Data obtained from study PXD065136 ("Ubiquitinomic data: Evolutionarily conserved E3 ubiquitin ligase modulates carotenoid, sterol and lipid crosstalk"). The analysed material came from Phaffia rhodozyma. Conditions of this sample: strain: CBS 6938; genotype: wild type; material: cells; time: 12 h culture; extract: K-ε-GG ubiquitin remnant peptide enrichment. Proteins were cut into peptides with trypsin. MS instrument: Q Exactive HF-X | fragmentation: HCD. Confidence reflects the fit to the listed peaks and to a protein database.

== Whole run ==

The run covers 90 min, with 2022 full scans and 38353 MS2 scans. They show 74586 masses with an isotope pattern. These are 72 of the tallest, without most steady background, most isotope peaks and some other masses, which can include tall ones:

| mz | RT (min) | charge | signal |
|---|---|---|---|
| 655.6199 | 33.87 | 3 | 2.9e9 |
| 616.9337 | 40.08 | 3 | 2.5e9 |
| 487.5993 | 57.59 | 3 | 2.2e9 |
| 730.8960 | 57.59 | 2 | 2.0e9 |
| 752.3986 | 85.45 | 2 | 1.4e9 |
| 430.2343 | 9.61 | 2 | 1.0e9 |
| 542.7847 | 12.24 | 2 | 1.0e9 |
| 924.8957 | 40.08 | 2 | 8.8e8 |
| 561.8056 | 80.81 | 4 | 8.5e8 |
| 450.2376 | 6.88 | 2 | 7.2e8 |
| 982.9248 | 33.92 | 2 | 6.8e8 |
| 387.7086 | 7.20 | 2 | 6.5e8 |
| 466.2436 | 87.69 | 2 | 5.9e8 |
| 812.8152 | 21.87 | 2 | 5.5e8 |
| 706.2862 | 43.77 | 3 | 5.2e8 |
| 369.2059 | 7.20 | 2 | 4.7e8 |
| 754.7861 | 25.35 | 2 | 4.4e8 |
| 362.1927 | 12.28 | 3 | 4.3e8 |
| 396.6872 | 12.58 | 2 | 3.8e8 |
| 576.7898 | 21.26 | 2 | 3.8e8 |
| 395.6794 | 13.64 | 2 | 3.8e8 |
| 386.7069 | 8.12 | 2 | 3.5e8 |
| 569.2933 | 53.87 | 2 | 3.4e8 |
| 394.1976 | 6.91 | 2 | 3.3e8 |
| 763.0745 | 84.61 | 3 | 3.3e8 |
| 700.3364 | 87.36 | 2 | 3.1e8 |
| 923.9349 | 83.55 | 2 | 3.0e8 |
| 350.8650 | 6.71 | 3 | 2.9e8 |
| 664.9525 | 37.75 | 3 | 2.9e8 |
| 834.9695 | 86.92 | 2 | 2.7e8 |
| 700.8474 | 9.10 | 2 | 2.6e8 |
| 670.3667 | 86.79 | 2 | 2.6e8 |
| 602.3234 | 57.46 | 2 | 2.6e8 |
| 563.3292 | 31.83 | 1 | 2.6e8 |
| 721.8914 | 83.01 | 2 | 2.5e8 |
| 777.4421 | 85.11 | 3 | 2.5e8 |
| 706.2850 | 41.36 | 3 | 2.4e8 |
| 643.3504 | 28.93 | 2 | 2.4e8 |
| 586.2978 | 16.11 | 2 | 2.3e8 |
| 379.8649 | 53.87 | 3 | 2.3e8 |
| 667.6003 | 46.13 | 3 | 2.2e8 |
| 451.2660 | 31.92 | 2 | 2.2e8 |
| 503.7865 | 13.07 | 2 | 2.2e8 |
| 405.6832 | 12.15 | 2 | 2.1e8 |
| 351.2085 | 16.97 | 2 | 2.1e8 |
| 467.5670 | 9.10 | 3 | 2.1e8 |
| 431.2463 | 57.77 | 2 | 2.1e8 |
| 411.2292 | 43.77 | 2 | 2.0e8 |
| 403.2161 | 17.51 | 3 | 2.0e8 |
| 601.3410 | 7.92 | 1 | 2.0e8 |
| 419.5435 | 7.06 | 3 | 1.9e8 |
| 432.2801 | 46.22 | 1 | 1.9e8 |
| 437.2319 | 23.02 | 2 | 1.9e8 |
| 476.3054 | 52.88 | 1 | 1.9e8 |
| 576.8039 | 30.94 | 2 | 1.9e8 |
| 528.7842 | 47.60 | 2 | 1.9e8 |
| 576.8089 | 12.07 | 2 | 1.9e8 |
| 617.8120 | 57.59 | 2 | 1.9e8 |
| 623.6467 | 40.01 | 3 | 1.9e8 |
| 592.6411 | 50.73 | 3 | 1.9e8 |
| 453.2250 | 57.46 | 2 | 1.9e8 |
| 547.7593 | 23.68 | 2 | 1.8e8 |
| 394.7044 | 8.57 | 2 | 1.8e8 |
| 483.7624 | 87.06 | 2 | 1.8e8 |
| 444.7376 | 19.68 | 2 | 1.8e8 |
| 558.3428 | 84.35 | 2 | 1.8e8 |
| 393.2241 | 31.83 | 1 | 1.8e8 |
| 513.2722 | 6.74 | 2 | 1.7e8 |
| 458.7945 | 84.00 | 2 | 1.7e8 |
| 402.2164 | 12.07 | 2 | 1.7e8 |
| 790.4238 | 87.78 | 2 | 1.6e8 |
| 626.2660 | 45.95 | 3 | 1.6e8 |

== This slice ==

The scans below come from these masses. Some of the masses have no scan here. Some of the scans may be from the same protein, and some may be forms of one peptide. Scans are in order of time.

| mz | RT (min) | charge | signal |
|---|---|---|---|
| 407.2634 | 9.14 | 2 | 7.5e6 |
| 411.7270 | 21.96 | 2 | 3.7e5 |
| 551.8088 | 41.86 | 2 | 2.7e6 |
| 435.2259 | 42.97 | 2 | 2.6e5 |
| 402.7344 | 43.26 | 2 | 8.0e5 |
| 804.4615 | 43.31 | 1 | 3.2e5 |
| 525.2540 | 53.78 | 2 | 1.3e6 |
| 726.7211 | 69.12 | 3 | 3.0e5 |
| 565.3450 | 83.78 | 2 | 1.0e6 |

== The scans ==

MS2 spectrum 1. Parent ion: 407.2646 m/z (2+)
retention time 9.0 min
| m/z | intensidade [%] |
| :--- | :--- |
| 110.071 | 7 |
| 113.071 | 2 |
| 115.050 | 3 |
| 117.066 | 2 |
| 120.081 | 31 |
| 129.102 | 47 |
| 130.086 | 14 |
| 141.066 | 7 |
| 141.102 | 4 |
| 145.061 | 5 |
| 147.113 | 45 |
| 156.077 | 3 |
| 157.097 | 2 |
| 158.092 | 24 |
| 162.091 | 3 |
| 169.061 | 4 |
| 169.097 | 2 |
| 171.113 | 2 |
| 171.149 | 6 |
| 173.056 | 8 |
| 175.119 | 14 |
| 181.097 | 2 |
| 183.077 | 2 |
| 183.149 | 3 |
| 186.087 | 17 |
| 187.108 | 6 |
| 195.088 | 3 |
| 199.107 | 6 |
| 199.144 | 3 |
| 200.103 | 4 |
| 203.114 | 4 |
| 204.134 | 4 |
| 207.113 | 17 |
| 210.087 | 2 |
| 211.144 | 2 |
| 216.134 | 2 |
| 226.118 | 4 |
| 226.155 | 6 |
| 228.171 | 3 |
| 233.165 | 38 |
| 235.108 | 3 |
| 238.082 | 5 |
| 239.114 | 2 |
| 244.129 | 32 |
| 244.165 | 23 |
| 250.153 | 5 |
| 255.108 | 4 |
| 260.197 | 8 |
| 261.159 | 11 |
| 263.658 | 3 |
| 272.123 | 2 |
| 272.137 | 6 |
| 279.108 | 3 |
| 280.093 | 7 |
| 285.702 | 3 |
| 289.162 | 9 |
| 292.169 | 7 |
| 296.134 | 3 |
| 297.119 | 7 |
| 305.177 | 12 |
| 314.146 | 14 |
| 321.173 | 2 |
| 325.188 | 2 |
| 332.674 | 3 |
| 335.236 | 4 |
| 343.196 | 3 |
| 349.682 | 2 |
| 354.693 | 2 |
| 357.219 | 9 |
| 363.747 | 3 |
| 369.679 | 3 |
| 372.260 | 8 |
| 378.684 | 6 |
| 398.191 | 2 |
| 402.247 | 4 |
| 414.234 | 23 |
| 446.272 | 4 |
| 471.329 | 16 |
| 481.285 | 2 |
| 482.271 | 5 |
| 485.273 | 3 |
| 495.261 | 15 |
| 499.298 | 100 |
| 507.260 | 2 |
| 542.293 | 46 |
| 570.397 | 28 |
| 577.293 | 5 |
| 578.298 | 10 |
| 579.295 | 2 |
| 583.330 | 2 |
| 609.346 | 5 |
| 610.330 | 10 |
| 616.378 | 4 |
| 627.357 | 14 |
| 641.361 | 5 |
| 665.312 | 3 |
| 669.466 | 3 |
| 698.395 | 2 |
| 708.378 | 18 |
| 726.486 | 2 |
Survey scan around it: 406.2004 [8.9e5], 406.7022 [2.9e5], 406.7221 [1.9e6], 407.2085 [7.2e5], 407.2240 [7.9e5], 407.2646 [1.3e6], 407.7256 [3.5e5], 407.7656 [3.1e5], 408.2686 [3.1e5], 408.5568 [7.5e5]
Peak annotations:
y1 +K	147.113
y2 +P	244.165
y3 +K	372.260
y4 +V	471.329
y5 +V	570.397
y5^2	285.702
y6 +V	669.466
y6^2	335.236
y7 +G	726.486
y7^2	363.747
b2 +SG	145.061
b3 +V	244.129
b4 +V	343.196
y1-H2O	129.102
y1-NH3	130.086
y2-H2O	226.155
b3-H2O	226.118
b4-H2O	325.188
a2	117.066
a3	216.134
Leading candidate: SGVVVKPK [99%]
Another precursor seems to contribute: NAQPINR, charge 2, m/z 406.72; its peaks: y1 175.119, b2 186.087, y2 289.162, b3 314.146, y3 402.247, y4 499.298, y5 627.357, y6 698.395

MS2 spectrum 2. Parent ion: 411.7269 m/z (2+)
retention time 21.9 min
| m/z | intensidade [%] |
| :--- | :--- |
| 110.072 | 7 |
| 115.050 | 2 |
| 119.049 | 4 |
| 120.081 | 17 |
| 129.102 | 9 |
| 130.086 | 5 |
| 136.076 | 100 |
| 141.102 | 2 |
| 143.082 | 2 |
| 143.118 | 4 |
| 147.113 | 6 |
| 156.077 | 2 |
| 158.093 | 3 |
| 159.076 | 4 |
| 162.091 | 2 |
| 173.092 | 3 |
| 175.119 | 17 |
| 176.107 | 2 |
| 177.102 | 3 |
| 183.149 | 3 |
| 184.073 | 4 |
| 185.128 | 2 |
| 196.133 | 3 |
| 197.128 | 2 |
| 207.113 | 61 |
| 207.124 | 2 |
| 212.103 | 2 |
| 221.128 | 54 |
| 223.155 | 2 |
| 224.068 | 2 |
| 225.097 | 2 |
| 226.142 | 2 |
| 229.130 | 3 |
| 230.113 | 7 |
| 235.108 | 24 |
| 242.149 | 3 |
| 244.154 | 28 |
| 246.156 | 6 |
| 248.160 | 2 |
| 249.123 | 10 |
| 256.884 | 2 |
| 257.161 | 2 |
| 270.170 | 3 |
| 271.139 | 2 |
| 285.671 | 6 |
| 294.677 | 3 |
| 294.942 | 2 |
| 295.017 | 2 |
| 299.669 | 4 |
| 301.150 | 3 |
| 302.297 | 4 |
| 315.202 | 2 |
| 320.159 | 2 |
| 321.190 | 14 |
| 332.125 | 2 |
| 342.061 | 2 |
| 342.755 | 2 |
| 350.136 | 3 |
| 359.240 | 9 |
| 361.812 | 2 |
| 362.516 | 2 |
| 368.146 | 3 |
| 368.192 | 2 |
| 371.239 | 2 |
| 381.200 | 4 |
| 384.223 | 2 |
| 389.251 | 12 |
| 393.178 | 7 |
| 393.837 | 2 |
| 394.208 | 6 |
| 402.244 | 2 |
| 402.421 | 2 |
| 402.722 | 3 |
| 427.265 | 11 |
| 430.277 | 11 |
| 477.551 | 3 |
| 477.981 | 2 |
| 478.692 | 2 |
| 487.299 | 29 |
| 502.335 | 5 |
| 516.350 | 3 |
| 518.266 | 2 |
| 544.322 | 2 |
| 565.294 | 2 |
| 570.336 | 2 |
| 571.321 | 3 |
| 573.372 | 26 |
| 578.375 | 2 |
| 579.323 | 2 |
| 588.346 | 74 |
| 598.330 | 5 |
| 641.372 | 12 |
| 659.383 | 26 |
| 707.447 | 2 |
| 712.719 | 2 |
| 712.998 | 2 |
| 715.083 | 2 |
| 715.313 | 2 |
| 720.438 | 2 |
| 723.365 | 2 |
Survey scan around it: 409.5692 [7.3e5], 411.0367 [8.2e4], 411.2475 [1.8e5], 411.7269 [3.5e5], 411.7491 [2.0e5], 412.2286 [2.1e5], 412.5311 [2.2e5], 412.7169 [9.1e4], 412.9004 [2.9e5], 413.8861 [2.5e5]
Peak annotations:
y1 +R	175.119
y2 +A	246.156
y3 +I	359.240
y4 +A	430.277
y5 +G	487.299
y5^2	244.154
y6 +T	588.346
y6^2	294.677
y7 +A	659.383
b2 +YA	235.108
b4 +TG	393.178
y1-NH3	158.093
y2-NH3	229.130
y6-H2O	570.336
y6-NH3	571.321
y6-H2O^2	285.671
y7-H2O	641.372
y7-H2O^2	321.190
a2	207.113
precursor-H2O^2	402.722
int. TG	159.076
int. AT	173.092
int. AI	185.128
int. ATG-H2O	212.103
int. ATG	230.113
int. GAI	242.149
int. ATGA	301.150
immonium Y	136.076
Leading candidate: YATGAIAR [99%]

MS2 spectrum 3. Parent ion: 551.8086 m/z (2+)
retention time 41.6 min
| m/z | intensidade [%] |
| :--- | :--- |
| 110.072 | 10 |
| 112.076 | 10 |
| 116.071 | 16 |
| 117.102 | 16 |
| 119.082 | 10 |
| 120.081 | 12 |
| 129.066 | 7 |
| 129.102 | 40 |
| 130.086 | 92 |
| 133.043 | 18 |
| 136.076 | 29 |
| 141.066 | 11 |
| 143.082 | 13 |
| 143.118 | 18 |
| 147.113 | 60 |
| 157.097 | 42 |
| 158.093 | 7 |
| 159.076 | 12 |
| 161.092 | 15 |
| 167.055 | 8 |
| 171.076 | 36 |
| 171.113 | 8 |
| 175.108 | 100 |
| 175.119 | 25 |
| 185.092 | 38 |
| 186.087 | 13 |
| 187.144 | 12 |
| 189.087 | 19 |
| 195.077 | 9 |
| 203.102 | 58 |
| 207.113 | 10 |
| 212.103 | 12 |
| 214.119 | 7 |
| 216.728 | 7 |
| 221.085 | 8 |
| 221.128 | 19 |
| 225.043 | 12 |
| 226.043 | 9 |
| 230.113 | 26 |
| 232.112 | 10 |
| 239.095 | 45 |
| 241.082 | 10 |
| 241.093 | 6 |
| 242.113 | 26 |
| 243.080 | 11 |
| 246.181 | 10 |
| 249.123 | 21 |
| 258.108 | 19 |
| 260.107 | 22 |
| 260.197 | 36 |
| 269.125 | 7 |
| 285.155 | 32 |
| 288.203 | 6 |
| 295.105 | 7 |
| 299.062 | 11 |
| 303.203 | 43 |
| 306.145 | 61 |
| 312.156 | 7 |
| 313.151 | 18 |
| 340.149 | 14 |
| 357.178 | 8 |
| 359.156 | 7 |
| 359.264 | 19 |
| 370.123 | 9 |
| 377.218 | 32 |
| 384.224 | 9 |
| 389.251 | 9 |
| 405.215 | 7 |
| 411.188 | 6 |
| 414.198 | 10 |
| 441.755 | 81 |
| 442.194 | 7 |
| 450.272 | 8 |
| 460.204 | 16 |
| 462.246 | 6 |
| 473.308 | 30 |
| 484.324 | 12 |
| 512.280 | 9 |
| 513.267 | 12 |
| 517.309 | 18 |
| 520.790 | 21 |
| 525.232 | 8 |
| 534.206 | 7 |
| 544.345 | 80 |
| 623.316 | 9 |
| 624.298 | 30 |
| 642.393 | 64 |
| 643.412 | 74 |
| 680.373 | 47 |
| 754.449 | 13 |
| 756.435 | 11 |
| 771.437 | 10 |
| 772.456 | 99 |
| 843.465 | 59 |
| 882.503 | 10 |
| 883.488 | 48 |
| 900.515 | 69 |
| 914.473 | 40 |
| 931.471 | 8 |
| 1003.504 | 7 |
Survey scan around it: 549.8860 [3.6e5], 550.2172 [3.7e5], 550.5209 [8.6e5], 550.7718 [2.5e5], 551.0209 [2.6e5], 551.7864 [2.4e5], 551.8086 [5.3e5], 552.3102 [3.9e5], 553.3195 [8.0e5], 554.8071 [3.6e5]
Peak annotations:
y1 +K	147.113
y2 +L	260.197
y3 +V	359.264
y4 +N	473.308
y5 +A	544.345
y6 +V	643.412
y7 +E	772.456
y8 +Q	900.515
b2 +TT	203.102
b4 +QE	460.204
y1-H2O	129.102
y1-NH3	130.086
y7-H2O	754.449
y8-H2O	882.503
y8-NH3	883.488
y8-H2O^2	441.755
b2-H2O	185.092
b3-H2O	313.151
b4-H2O	442.194
a2	175.108
int. VA-CO	143.118
int. AN-CO	158.093
int. VA	171.113
int. AN	186.087
int. TQ-H2O	212.103
int. NV	214.119
int. TQ	230.113
int. QE	258.108
int. VAN	285.155
int. QEV	357.178
int. TQE	359.156
int. VANV	384.224
int. EVAN	414.198
Leading candidate: TTQEVANVLK [99%]
Another precursor seems to contribute: STAYYQTLR, charge 2, m/z 551.78; its peaks: y1 175.119, b2 189.087, y2 288.203, y3 389.251, y4 517.309, y5 680.373, y7 914.473

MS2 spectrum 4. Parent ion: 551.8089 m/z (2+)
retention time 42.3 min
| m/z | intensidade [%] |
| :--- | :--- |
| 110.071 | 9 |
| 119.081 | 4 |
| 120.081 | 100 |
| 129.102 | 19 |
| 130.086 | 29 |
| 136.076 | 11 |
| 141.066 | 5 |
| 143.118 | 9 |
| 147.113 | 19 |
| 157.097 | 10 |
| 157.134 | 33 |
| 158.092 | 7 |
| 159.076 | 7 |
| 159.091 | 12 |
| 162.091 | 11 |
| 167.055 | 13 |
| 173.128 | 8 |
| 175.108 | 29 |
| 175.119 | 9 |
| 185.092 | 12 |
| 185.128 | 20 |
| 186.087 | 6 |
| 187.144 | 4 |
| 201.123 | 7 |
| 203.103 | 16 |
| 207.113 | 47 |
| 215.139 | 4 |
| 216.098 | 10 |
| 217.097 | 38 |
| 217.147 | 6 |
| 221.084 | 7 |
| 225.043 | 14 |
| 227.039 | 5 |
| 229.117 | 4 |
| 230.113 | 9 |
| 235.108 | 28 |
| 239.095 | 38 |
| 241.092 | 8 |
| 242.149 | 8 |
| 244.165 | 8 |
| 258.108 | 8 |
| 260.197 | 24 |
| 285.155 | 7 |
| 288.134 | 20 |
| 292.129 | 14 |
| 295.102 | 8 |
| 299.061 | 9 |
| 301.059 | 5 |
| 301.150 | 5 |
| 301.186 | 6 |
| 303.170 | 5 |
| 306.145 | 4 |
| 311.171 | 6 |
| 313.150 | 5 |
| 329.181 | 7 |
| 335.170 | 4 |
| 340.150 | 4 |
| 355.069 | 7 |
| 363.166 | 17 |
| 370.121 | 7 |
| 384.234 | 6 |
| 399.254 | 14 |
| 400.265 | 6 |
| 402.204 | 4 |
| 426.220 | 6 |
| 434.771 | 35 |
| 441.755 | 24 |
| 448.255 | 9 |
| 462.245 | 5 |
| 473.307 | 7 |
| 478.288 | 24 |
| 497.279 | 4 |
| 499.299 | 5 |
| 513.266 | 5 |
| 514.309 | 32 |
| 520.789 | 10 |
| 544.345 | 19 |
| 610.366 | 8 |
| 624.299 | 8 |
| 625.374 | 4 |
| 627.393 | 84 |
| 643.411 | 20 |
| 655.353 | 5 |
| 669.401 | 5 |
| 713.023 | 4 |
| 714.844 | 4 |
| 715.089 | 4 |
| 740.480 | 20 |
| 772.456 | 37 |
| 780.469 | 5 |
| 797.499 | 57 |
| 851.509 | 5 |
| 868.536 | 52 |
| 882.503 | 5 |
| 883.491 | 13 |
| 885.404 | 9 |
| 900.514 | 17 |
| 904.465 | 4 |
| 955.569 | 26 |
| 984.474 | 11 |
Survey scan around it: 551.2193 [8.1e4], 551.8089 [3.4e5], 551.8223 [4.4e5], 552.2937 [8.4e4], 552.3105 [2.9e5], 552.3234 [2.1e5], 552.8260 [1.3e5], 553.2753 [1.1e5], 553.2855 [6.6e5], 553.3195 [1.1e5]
Same precursor as scan 3. The peaks in common include scan 3's b2, y1, y2, y4, y5, y6, y7 and y8.
Peak annotations:
y1 +K	147.113
y2 +L	260.197
y4 +NV	473.307
y5 +A	544.345
y6 +V	643.411
y7 +E	772.456
y8 +Q	900.514
b2 +TT	203.103
y1-H2O	129.102
y1-NH3	130.086
y8-H2O	882.503
y8-NH3	883.491
y8-H2O^2	441.755
b2-H2O	185.092
b3-H2O	313.150
a2	175.108
a3	303.170
Leading candidate: TTQEVANVLK [99%]

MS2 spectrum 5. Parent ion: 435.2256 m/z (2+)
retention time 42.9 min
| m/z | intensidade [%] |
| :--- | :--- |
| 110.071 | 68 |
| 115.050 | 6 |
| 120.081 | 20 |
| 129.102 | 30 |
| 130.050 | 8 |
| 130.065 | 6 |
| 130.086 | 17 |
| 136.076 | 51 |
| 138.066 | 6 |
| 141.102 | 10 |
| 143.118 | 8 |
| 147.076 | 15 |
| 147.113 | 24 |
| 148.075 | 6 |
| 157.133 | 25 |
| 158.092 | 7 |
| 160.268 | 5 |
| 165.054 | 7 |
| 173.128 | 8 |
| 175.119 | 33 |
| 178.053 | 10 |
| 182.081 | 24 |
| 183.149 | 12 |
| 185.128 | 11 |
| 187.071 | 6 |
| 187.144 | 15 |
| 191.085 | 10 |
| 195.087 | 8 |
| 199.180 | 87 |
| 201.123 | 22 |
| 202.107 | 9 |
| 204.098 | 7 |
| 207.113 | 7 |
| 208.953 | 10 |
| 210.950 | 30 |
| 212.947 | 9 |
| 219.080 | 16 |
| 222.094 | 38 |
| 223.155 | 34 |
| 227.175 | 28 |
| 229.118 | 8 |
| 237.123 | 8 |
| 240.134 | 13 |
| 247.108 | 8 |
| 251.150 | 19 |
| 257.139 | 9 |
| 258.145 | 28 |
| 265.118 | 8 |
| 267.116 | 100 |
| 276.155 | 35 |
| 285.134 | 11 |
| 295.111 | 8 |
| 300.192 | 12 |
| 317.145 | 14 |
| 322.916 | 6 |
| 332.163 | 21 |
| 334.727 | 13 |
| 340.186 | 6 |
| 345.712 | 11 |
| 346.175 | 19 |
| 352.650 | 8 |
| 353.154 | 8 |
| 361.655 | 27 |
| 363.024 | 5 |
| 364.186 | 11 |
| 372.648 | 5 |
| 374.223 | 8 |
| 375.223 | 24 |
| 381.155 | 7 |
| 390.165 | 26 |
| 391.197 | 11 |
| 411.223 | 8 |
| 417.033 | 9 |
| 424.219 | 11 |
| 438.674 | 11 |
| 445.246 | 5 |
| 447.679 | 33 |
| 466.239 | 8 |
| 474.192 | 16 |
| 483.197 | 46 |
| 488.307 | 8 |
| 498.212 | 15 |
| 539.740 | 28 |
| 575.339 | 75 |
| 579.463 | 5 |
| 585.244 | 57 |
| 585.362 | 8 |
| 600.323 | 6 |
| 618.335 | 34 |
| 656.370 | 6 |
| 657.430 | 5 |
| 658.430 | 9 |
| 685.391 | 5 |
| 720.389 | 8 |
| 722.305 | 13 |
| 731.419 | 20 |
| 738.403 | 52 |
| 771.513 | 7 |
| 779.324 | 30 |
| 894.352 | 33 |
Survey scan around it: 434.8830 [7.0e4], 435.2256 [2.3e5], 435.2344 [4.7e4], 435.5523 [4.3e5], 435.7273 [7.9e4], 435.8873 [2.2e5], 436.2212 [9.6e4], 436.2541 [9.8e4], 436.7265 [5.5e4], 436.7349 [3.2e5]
Peak annotations:
y1 +K	147.113
y2 +E	276.155
y3 +V	375.223
y4 +L	488.307
y5 +S	575.339
y6 +Y	738.403
b2 +MY	295.111
y1-H2O	129.102
y1-NH3	130.086
y2-H2O	258.145
y6-H2O	720.389
a2	267.116
int. SLV	300.192
int. YSL-H2O	346.175
int. YSL	364.186
immonium Y	136.076
Leading candidate: MYSLVEK [99%]

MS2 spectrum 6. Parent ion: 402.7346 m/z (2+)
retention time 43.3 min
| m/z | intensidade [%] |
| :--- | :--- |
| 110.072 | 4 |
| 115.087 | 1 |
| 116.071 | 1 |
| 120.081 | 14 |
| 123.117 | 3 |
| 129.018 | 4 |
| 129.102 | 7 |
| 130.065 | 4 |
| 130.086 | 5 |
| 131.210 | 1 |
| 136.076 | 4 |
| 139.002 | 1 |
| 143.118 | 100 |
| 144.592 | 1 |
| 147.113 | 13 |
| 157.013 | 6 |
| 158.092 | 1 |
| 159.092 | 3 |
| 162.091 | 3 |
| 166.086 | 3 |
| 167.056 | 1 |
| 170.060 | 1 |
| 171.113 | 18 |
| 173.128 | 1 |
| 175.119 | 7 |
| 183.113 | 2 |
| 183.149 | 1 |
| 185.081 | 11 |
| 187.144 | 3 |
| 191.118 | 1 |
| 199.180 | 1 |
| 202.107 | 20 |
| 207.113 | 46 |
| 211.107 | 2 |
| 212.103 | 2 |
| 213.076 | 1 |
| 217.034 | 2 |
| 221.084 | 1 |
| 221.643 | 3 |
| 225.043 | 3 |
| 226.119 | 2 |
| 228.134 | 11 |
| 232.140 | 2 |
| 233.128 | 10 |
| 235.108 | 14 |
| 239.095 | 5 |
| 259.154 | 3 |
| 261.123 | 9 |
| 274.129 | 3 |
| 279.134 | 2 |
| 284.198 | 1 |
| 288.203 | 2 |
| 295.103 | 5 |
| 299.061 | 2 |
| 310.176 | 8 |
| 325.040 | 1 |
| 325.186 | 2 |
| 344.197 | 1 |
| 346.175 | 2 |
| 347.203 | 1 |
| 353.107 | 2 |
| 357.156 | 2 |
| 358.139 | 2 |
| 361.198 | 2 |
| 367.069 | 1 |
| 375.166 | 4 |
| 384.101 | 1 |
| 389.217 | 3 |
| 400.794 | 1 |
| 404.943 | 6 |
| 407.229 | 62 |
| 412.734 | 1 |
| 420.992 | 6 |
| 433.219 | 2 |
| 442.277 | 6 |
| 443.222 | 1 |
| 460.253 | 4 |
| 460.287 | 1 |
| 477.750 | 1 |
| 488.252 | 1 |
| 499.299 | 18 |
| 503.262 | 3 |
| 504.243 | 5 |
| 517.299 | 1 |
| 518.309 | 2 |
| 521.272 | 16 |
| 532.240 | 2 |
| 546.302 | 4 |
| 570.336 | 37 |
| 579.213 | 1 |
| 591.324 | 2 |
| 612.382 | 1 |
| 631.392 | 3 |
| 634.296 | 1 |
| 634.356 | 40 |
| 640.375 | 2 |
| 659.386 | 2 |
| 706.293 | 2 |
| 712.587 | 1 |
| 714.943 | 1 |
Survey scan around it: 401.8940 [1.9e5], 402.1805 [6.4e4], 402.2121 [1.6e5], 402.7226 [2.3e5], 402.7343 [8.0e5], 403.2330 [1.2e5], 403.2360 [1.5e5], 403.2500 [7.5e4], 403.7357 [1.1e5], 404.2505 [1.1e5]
Peak annotations:
y1 +K	147.113
y2 +Y	310.176
y3 +P	407.229
y4 +N	521.272
y5 +L	634.356
b2 +GI	171.113
b3 +L	284.198
y1-H2O	129.102
y1-NH3	130.086
y3-H2O	389.217
y4-H2O	503.262
y4-NH3	504.243
a2	143.118
int. NP	212.103
int. LN	228.134
int. PY-CO	233.128
int. PY	261.123
int. LNP	325.186
int. NPY	375.166
int. LNPY	488.252
immonium Y	136.076
Leading candidate: GILNPYK [95%]

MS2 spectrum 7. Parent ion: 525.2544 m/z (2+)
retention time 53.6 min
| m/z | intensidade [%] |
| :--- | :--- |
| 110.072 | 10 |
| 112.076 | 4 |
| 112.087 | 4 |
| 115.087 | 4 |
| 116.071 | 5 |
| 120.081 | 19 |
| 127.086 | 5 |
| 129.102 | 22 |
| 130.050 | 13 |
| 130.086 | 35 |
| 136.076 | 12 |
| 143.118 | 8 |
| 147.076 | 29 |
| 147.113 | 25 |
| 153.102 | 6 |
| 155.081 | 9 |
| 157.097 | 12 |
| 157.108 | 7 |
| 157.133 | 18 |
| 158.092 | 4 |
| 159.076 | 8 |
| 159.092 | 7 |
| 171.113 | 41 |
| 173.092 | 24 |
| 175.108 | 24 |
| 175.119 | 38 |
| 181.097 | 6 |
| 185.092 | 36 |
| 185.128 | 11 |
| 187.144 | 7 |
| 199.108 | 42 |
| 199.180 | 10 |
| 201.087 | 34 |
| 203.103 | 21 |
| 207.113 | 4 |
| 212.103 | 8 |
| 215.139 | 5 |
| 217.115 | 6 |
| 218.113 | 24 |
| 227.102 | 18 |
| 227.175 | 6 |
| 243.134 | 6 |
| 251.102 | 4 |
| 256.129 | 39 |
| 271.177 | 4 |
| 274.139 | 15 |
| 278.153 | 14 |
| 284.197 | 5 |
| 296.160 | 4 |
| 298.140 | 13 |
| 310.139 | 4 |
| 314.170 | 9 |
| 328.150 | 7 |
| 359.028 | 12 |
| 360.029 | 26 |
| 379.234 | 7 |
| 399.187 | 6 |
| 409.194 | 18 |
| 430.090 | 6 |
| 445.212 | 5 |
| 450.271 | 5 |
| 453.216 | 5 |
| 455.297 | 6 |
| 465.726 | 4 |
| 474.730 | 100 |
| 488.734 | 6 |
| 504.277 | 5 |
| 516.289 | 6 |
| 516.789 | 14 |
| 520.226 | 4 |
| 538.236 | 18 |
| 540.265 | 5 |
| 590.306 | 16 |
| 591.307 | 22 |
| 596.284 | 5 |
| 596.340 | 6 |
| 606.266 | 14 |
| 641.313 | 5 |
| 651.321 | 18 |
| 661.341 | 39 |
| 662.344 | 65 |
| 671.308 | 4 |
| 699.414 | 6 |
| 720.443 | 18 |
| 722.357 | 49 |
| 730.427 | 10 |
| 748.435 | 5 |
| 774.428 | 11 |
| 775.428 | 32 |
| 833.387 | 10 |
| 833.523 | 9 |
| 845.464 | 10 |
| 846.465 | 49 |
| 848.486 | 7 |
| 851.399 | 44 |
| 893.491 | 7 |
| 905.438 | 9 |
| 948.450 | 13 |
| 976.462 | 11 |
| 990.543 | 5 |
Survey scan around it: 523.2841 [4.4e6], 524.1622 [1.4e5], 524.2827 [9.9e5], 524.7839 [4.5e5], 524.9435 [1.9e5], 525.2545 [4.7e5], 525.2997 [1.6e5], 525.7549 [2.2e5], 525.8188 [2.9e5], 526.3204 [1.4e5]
Peak annotations:
y1 +K	147.113
y2 +M	278.153
y3 +M	409.194
y4 +E	538.236
y5 +I	651.321
y6 +A	722.357
y7 +E	851.399
y8 +P	948.450
y8^2	474.730
b2 +TP	199.108
b3 +E	328.150
b4 +A	399.187
b6 +IE	641.313
y1-H2O	129.102
y1-NH3	130.086
y4-H2O	520.226
y7-H2O	833.387
y8-H2O^2	465.726
b2-H2O	181.097
b3-H2O	310.139
a2	171.113
int. EAI-H2O	296.160
int. PEA	298.140
int. EAI	314.170
int. AIEM	445.212
int. PEAIE	540.265
int. PEAIEM	671.308
Leading candidate: TPEAIEMMK [99%]

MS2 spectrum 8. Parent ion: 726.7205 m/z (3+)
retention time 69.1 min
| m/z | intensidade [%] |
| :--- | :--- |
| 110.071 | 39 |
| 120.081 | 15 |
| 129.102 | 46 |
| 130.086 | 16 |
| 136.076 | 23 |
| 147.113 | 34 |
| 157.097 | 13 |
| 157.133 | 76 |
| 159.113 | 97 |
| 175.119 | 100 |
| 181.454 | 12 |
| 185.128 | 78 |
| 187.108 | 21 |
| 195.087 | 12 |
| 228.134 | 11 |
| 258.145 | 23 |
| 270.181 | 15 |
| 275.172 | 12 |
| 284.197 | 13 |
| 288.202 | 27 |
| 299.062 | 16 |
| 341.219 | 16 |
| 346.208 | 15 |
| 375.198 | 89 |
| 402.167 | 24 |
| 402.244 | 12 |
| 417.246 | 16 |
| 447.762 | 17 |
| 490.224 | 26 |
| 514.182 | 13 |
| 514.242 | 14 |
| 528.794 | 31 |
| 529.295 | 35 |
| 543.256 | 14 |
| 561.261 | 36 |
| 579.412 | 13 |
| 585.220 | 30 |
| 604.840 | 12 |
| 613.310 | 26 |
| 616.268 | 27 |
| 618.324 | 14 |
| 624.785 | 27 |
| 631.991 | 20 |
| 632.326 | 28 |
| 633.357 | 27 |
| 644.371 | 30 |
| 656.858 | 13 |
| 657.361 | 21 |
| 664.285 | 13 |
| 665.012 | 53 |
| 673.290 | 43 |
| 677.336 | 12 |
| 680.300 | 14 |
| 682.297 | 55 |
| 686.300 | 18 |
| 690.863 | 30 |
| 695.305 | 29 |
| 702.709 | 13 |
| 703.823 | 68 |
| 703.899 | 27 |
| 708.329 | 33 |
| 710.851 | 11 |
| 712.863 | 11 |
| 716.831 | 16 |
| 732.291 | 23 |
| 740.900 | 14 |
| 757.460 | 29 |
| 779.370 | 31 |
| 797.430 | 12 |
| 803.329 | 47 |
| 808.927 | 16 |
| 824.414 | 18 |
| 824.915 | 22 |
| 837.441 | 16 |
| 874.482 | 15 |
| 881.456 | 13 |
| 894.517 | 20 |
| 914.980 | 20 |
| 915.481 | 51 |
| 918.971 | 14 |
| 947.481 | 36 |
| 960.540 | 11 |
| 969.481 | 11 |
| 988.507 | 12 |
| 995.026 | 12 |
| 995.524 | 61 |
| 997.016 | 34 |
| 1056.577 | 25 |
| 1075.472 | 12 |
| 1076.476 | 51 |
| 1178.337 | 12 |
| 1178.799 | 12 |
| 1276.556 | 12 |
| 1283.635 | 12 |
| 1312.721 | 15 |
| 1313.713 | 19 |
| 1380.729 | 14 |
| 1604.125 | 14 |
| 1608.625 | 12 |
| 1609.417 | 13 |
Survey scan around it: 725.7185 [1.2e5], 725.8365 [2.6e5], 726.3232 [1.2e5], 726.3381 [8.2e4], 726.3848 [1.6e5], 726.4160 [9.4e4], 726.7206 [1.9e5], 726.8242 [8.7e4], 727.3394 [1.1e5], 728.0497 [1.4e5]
Peak annotations:
y1 +K	147.113
y2 +Q	275.172
y3 +A	346.208
y4 +A	417.246
y6 +NI	644.371
y7 +I	757.460
y8 +H	894.517
y8^2	447.762
y11^2 +SNL	604.840
y13 +GD	1380.729
y13^2	690.863
y15^2 +HV	808.927
y16^2 +G	837.441
y17^2 +Y	918.971
y18^2 +G	947.481
y18^3	631.991
y19^2 +V	997.016
y19^3	665.012
y20^3 +I	702.709
b2 +AI	185.128
b3 +V	284.197
b4 +G	341.219
b8	797.430
b10 +GD	969.481
b13 +SNL	1283.635
b14^2 +H	710.851
b16^2 +IN	824.414
y1-H2O	129.102
y1-NH3	130.086
y2-NH3	258.145
y19-NH3^2	988.507
a2	157.133
int. IVG	270.181
immonium H	110.071
immonium Y	136.076
y18^3+i	632.326
b16^2+i	824.915
Leading candidate: AIVGYGHVGDSNLHINIAAQK at M+1 [99%]

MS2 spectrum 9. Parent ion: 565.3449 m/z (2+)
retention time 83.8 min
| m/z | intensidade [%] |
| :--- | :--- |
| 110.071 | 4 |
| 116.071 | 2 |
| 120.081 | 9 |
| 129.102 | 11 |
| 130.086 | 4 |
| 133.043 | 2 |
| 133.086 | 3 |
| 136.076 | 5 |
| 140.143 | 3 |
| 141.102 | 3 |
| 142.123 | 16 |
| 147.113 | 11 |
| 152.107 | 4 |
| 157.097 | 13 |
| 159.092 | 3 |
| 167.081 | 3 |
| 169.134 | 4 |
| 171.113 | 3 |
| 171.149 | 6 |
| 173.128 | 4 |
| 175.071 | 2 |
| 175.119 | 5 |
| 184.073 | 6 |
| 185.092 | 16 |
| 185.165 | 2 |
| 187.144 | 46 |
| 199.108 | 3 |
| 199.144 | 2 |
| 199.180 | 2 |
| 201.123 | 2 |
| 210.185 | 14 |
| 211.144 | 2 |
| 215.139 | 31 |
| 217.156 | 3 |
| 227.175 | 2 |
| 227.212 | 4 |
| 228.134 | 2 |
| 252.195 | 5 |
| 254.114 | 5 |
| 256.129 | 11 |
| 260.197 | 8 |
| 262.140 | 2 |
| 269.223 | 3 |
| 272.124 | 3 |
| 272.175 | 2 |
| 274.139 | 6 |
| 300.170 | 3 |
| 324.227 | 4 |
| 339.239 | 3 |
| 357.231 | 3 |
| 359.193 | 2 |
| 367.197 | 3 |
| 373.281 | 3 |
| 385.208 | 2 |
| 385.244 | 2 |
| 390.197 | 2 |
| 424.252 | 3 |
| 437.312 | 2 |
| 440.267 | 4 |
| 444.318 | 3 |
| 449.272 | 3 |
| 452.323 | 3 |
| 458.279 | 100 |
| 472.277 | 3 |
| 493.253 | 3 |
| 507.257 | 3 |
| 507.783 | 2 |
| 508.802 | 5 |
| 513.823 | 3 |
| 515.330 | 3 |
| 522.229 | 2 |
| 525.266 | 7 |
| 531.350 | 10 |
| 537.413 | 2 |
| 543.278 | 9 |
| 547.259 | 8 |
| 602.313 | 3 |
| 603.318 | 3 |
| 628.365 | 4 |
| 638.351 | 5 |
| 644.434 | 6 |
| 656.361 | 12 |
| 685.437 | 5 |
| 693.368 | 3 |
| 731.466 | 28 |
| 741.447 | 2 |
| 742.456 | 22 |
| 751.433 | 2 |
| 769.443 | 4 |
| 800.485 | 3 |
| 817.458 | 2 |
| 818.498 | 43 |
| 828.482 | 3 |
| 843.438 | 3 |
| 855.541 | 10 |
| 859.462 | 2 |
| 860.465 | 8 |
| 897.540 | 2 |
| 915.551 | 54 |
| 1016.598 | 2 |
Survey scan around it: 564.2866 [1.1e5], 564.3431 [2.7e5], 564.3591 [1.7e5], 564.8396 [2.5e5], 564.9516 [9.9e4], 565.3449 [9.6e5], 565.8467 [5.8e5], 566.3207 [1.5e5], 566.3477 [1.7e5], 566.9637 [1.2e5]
Peak annotations:
y1 +K	147.113
y2 +L	260.197
y3 +I	373.281
y4 +A	444.318
y5 +S	531.350
y6 +L	644.434
y7 +S	731.466
y8 +S	818.498
y9 +P	915.551
y9^2	458.279
y10 +T	1016.598
y10^2	508.802
b2 +IT	215.139
y1-H2O	129.102
y1-NH3	130.086
y7-H2O^2	357.231
y8-H2O	800.485
y9-H2O	897.540
y9-H2O^2	449.272
a2	187.144
int. PS-CO	157.097
int. PS-H2O	167.081
int. TP-CO	171.113
int. SL-CO	173.128
int. SS	175.071
int. PS	185.092
int. TP	199.108
int. IL-CO	199.180
int. SL	201.123
int. IL	227.175
int. PSS-H2O	254.114
int. PSS	272.124
int. SLSA	359.193
int. PSSL	385.208
int. LSAI	385.244
int. PSSLSA	543.278
Leading candidate: ITPSSLSAILK [99%]

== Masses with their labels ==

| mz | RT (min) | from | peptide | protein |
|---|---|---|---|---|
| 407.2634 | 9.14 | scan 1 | SGVVVKPK | D-lactate dehydrogenase (A0A0F7STB0) |
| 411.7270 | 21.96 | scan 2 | YATGAIAR | D-lactate dehydrogenase (A0A0F7STB0) |
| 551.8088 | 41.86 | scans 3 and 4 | TTQEVANVLK | D-lactate dehydrogenase (A0A0F7STB0) |
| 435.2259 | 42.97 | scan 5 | MYSLVEK | D-lactate dehydrogenase (A0A0F7STB0) |
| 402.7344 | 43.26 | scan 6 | GILNPYK | D-lactate dehydrogenase (A0A0F7STB0) |
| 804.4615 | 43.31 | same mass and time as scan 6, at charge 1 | GILNPYK | D-lactate dehydrogenase (A0A0F7STB0) |
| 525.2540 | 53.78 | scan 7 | TPEAIEMMK | D-lactate dehydrogenase (A0A0F7STB0) |
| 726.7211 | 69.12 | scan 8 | AIVGYGHVGDSNLHINIAAQK at M+1 | D-lactate dehydrogenase (A0A0F7STB0) |
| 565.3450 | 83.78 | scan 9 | ITPSSLSAILK | D-lactate dehydrogenase (A0A0F7STB0) |

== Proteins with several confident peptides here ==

- Scans 1, 2, 3, 4, 5, 6, 7, 8 and 9: 8 peptides of D-lactate dehydrogenase (A0A0F7STB0, Phaffia rhodozyma). These scans cover residues 34-44, 84-101, 310-317, 401-407, 430-450, 493-501 and 511-517 of its 521 residues.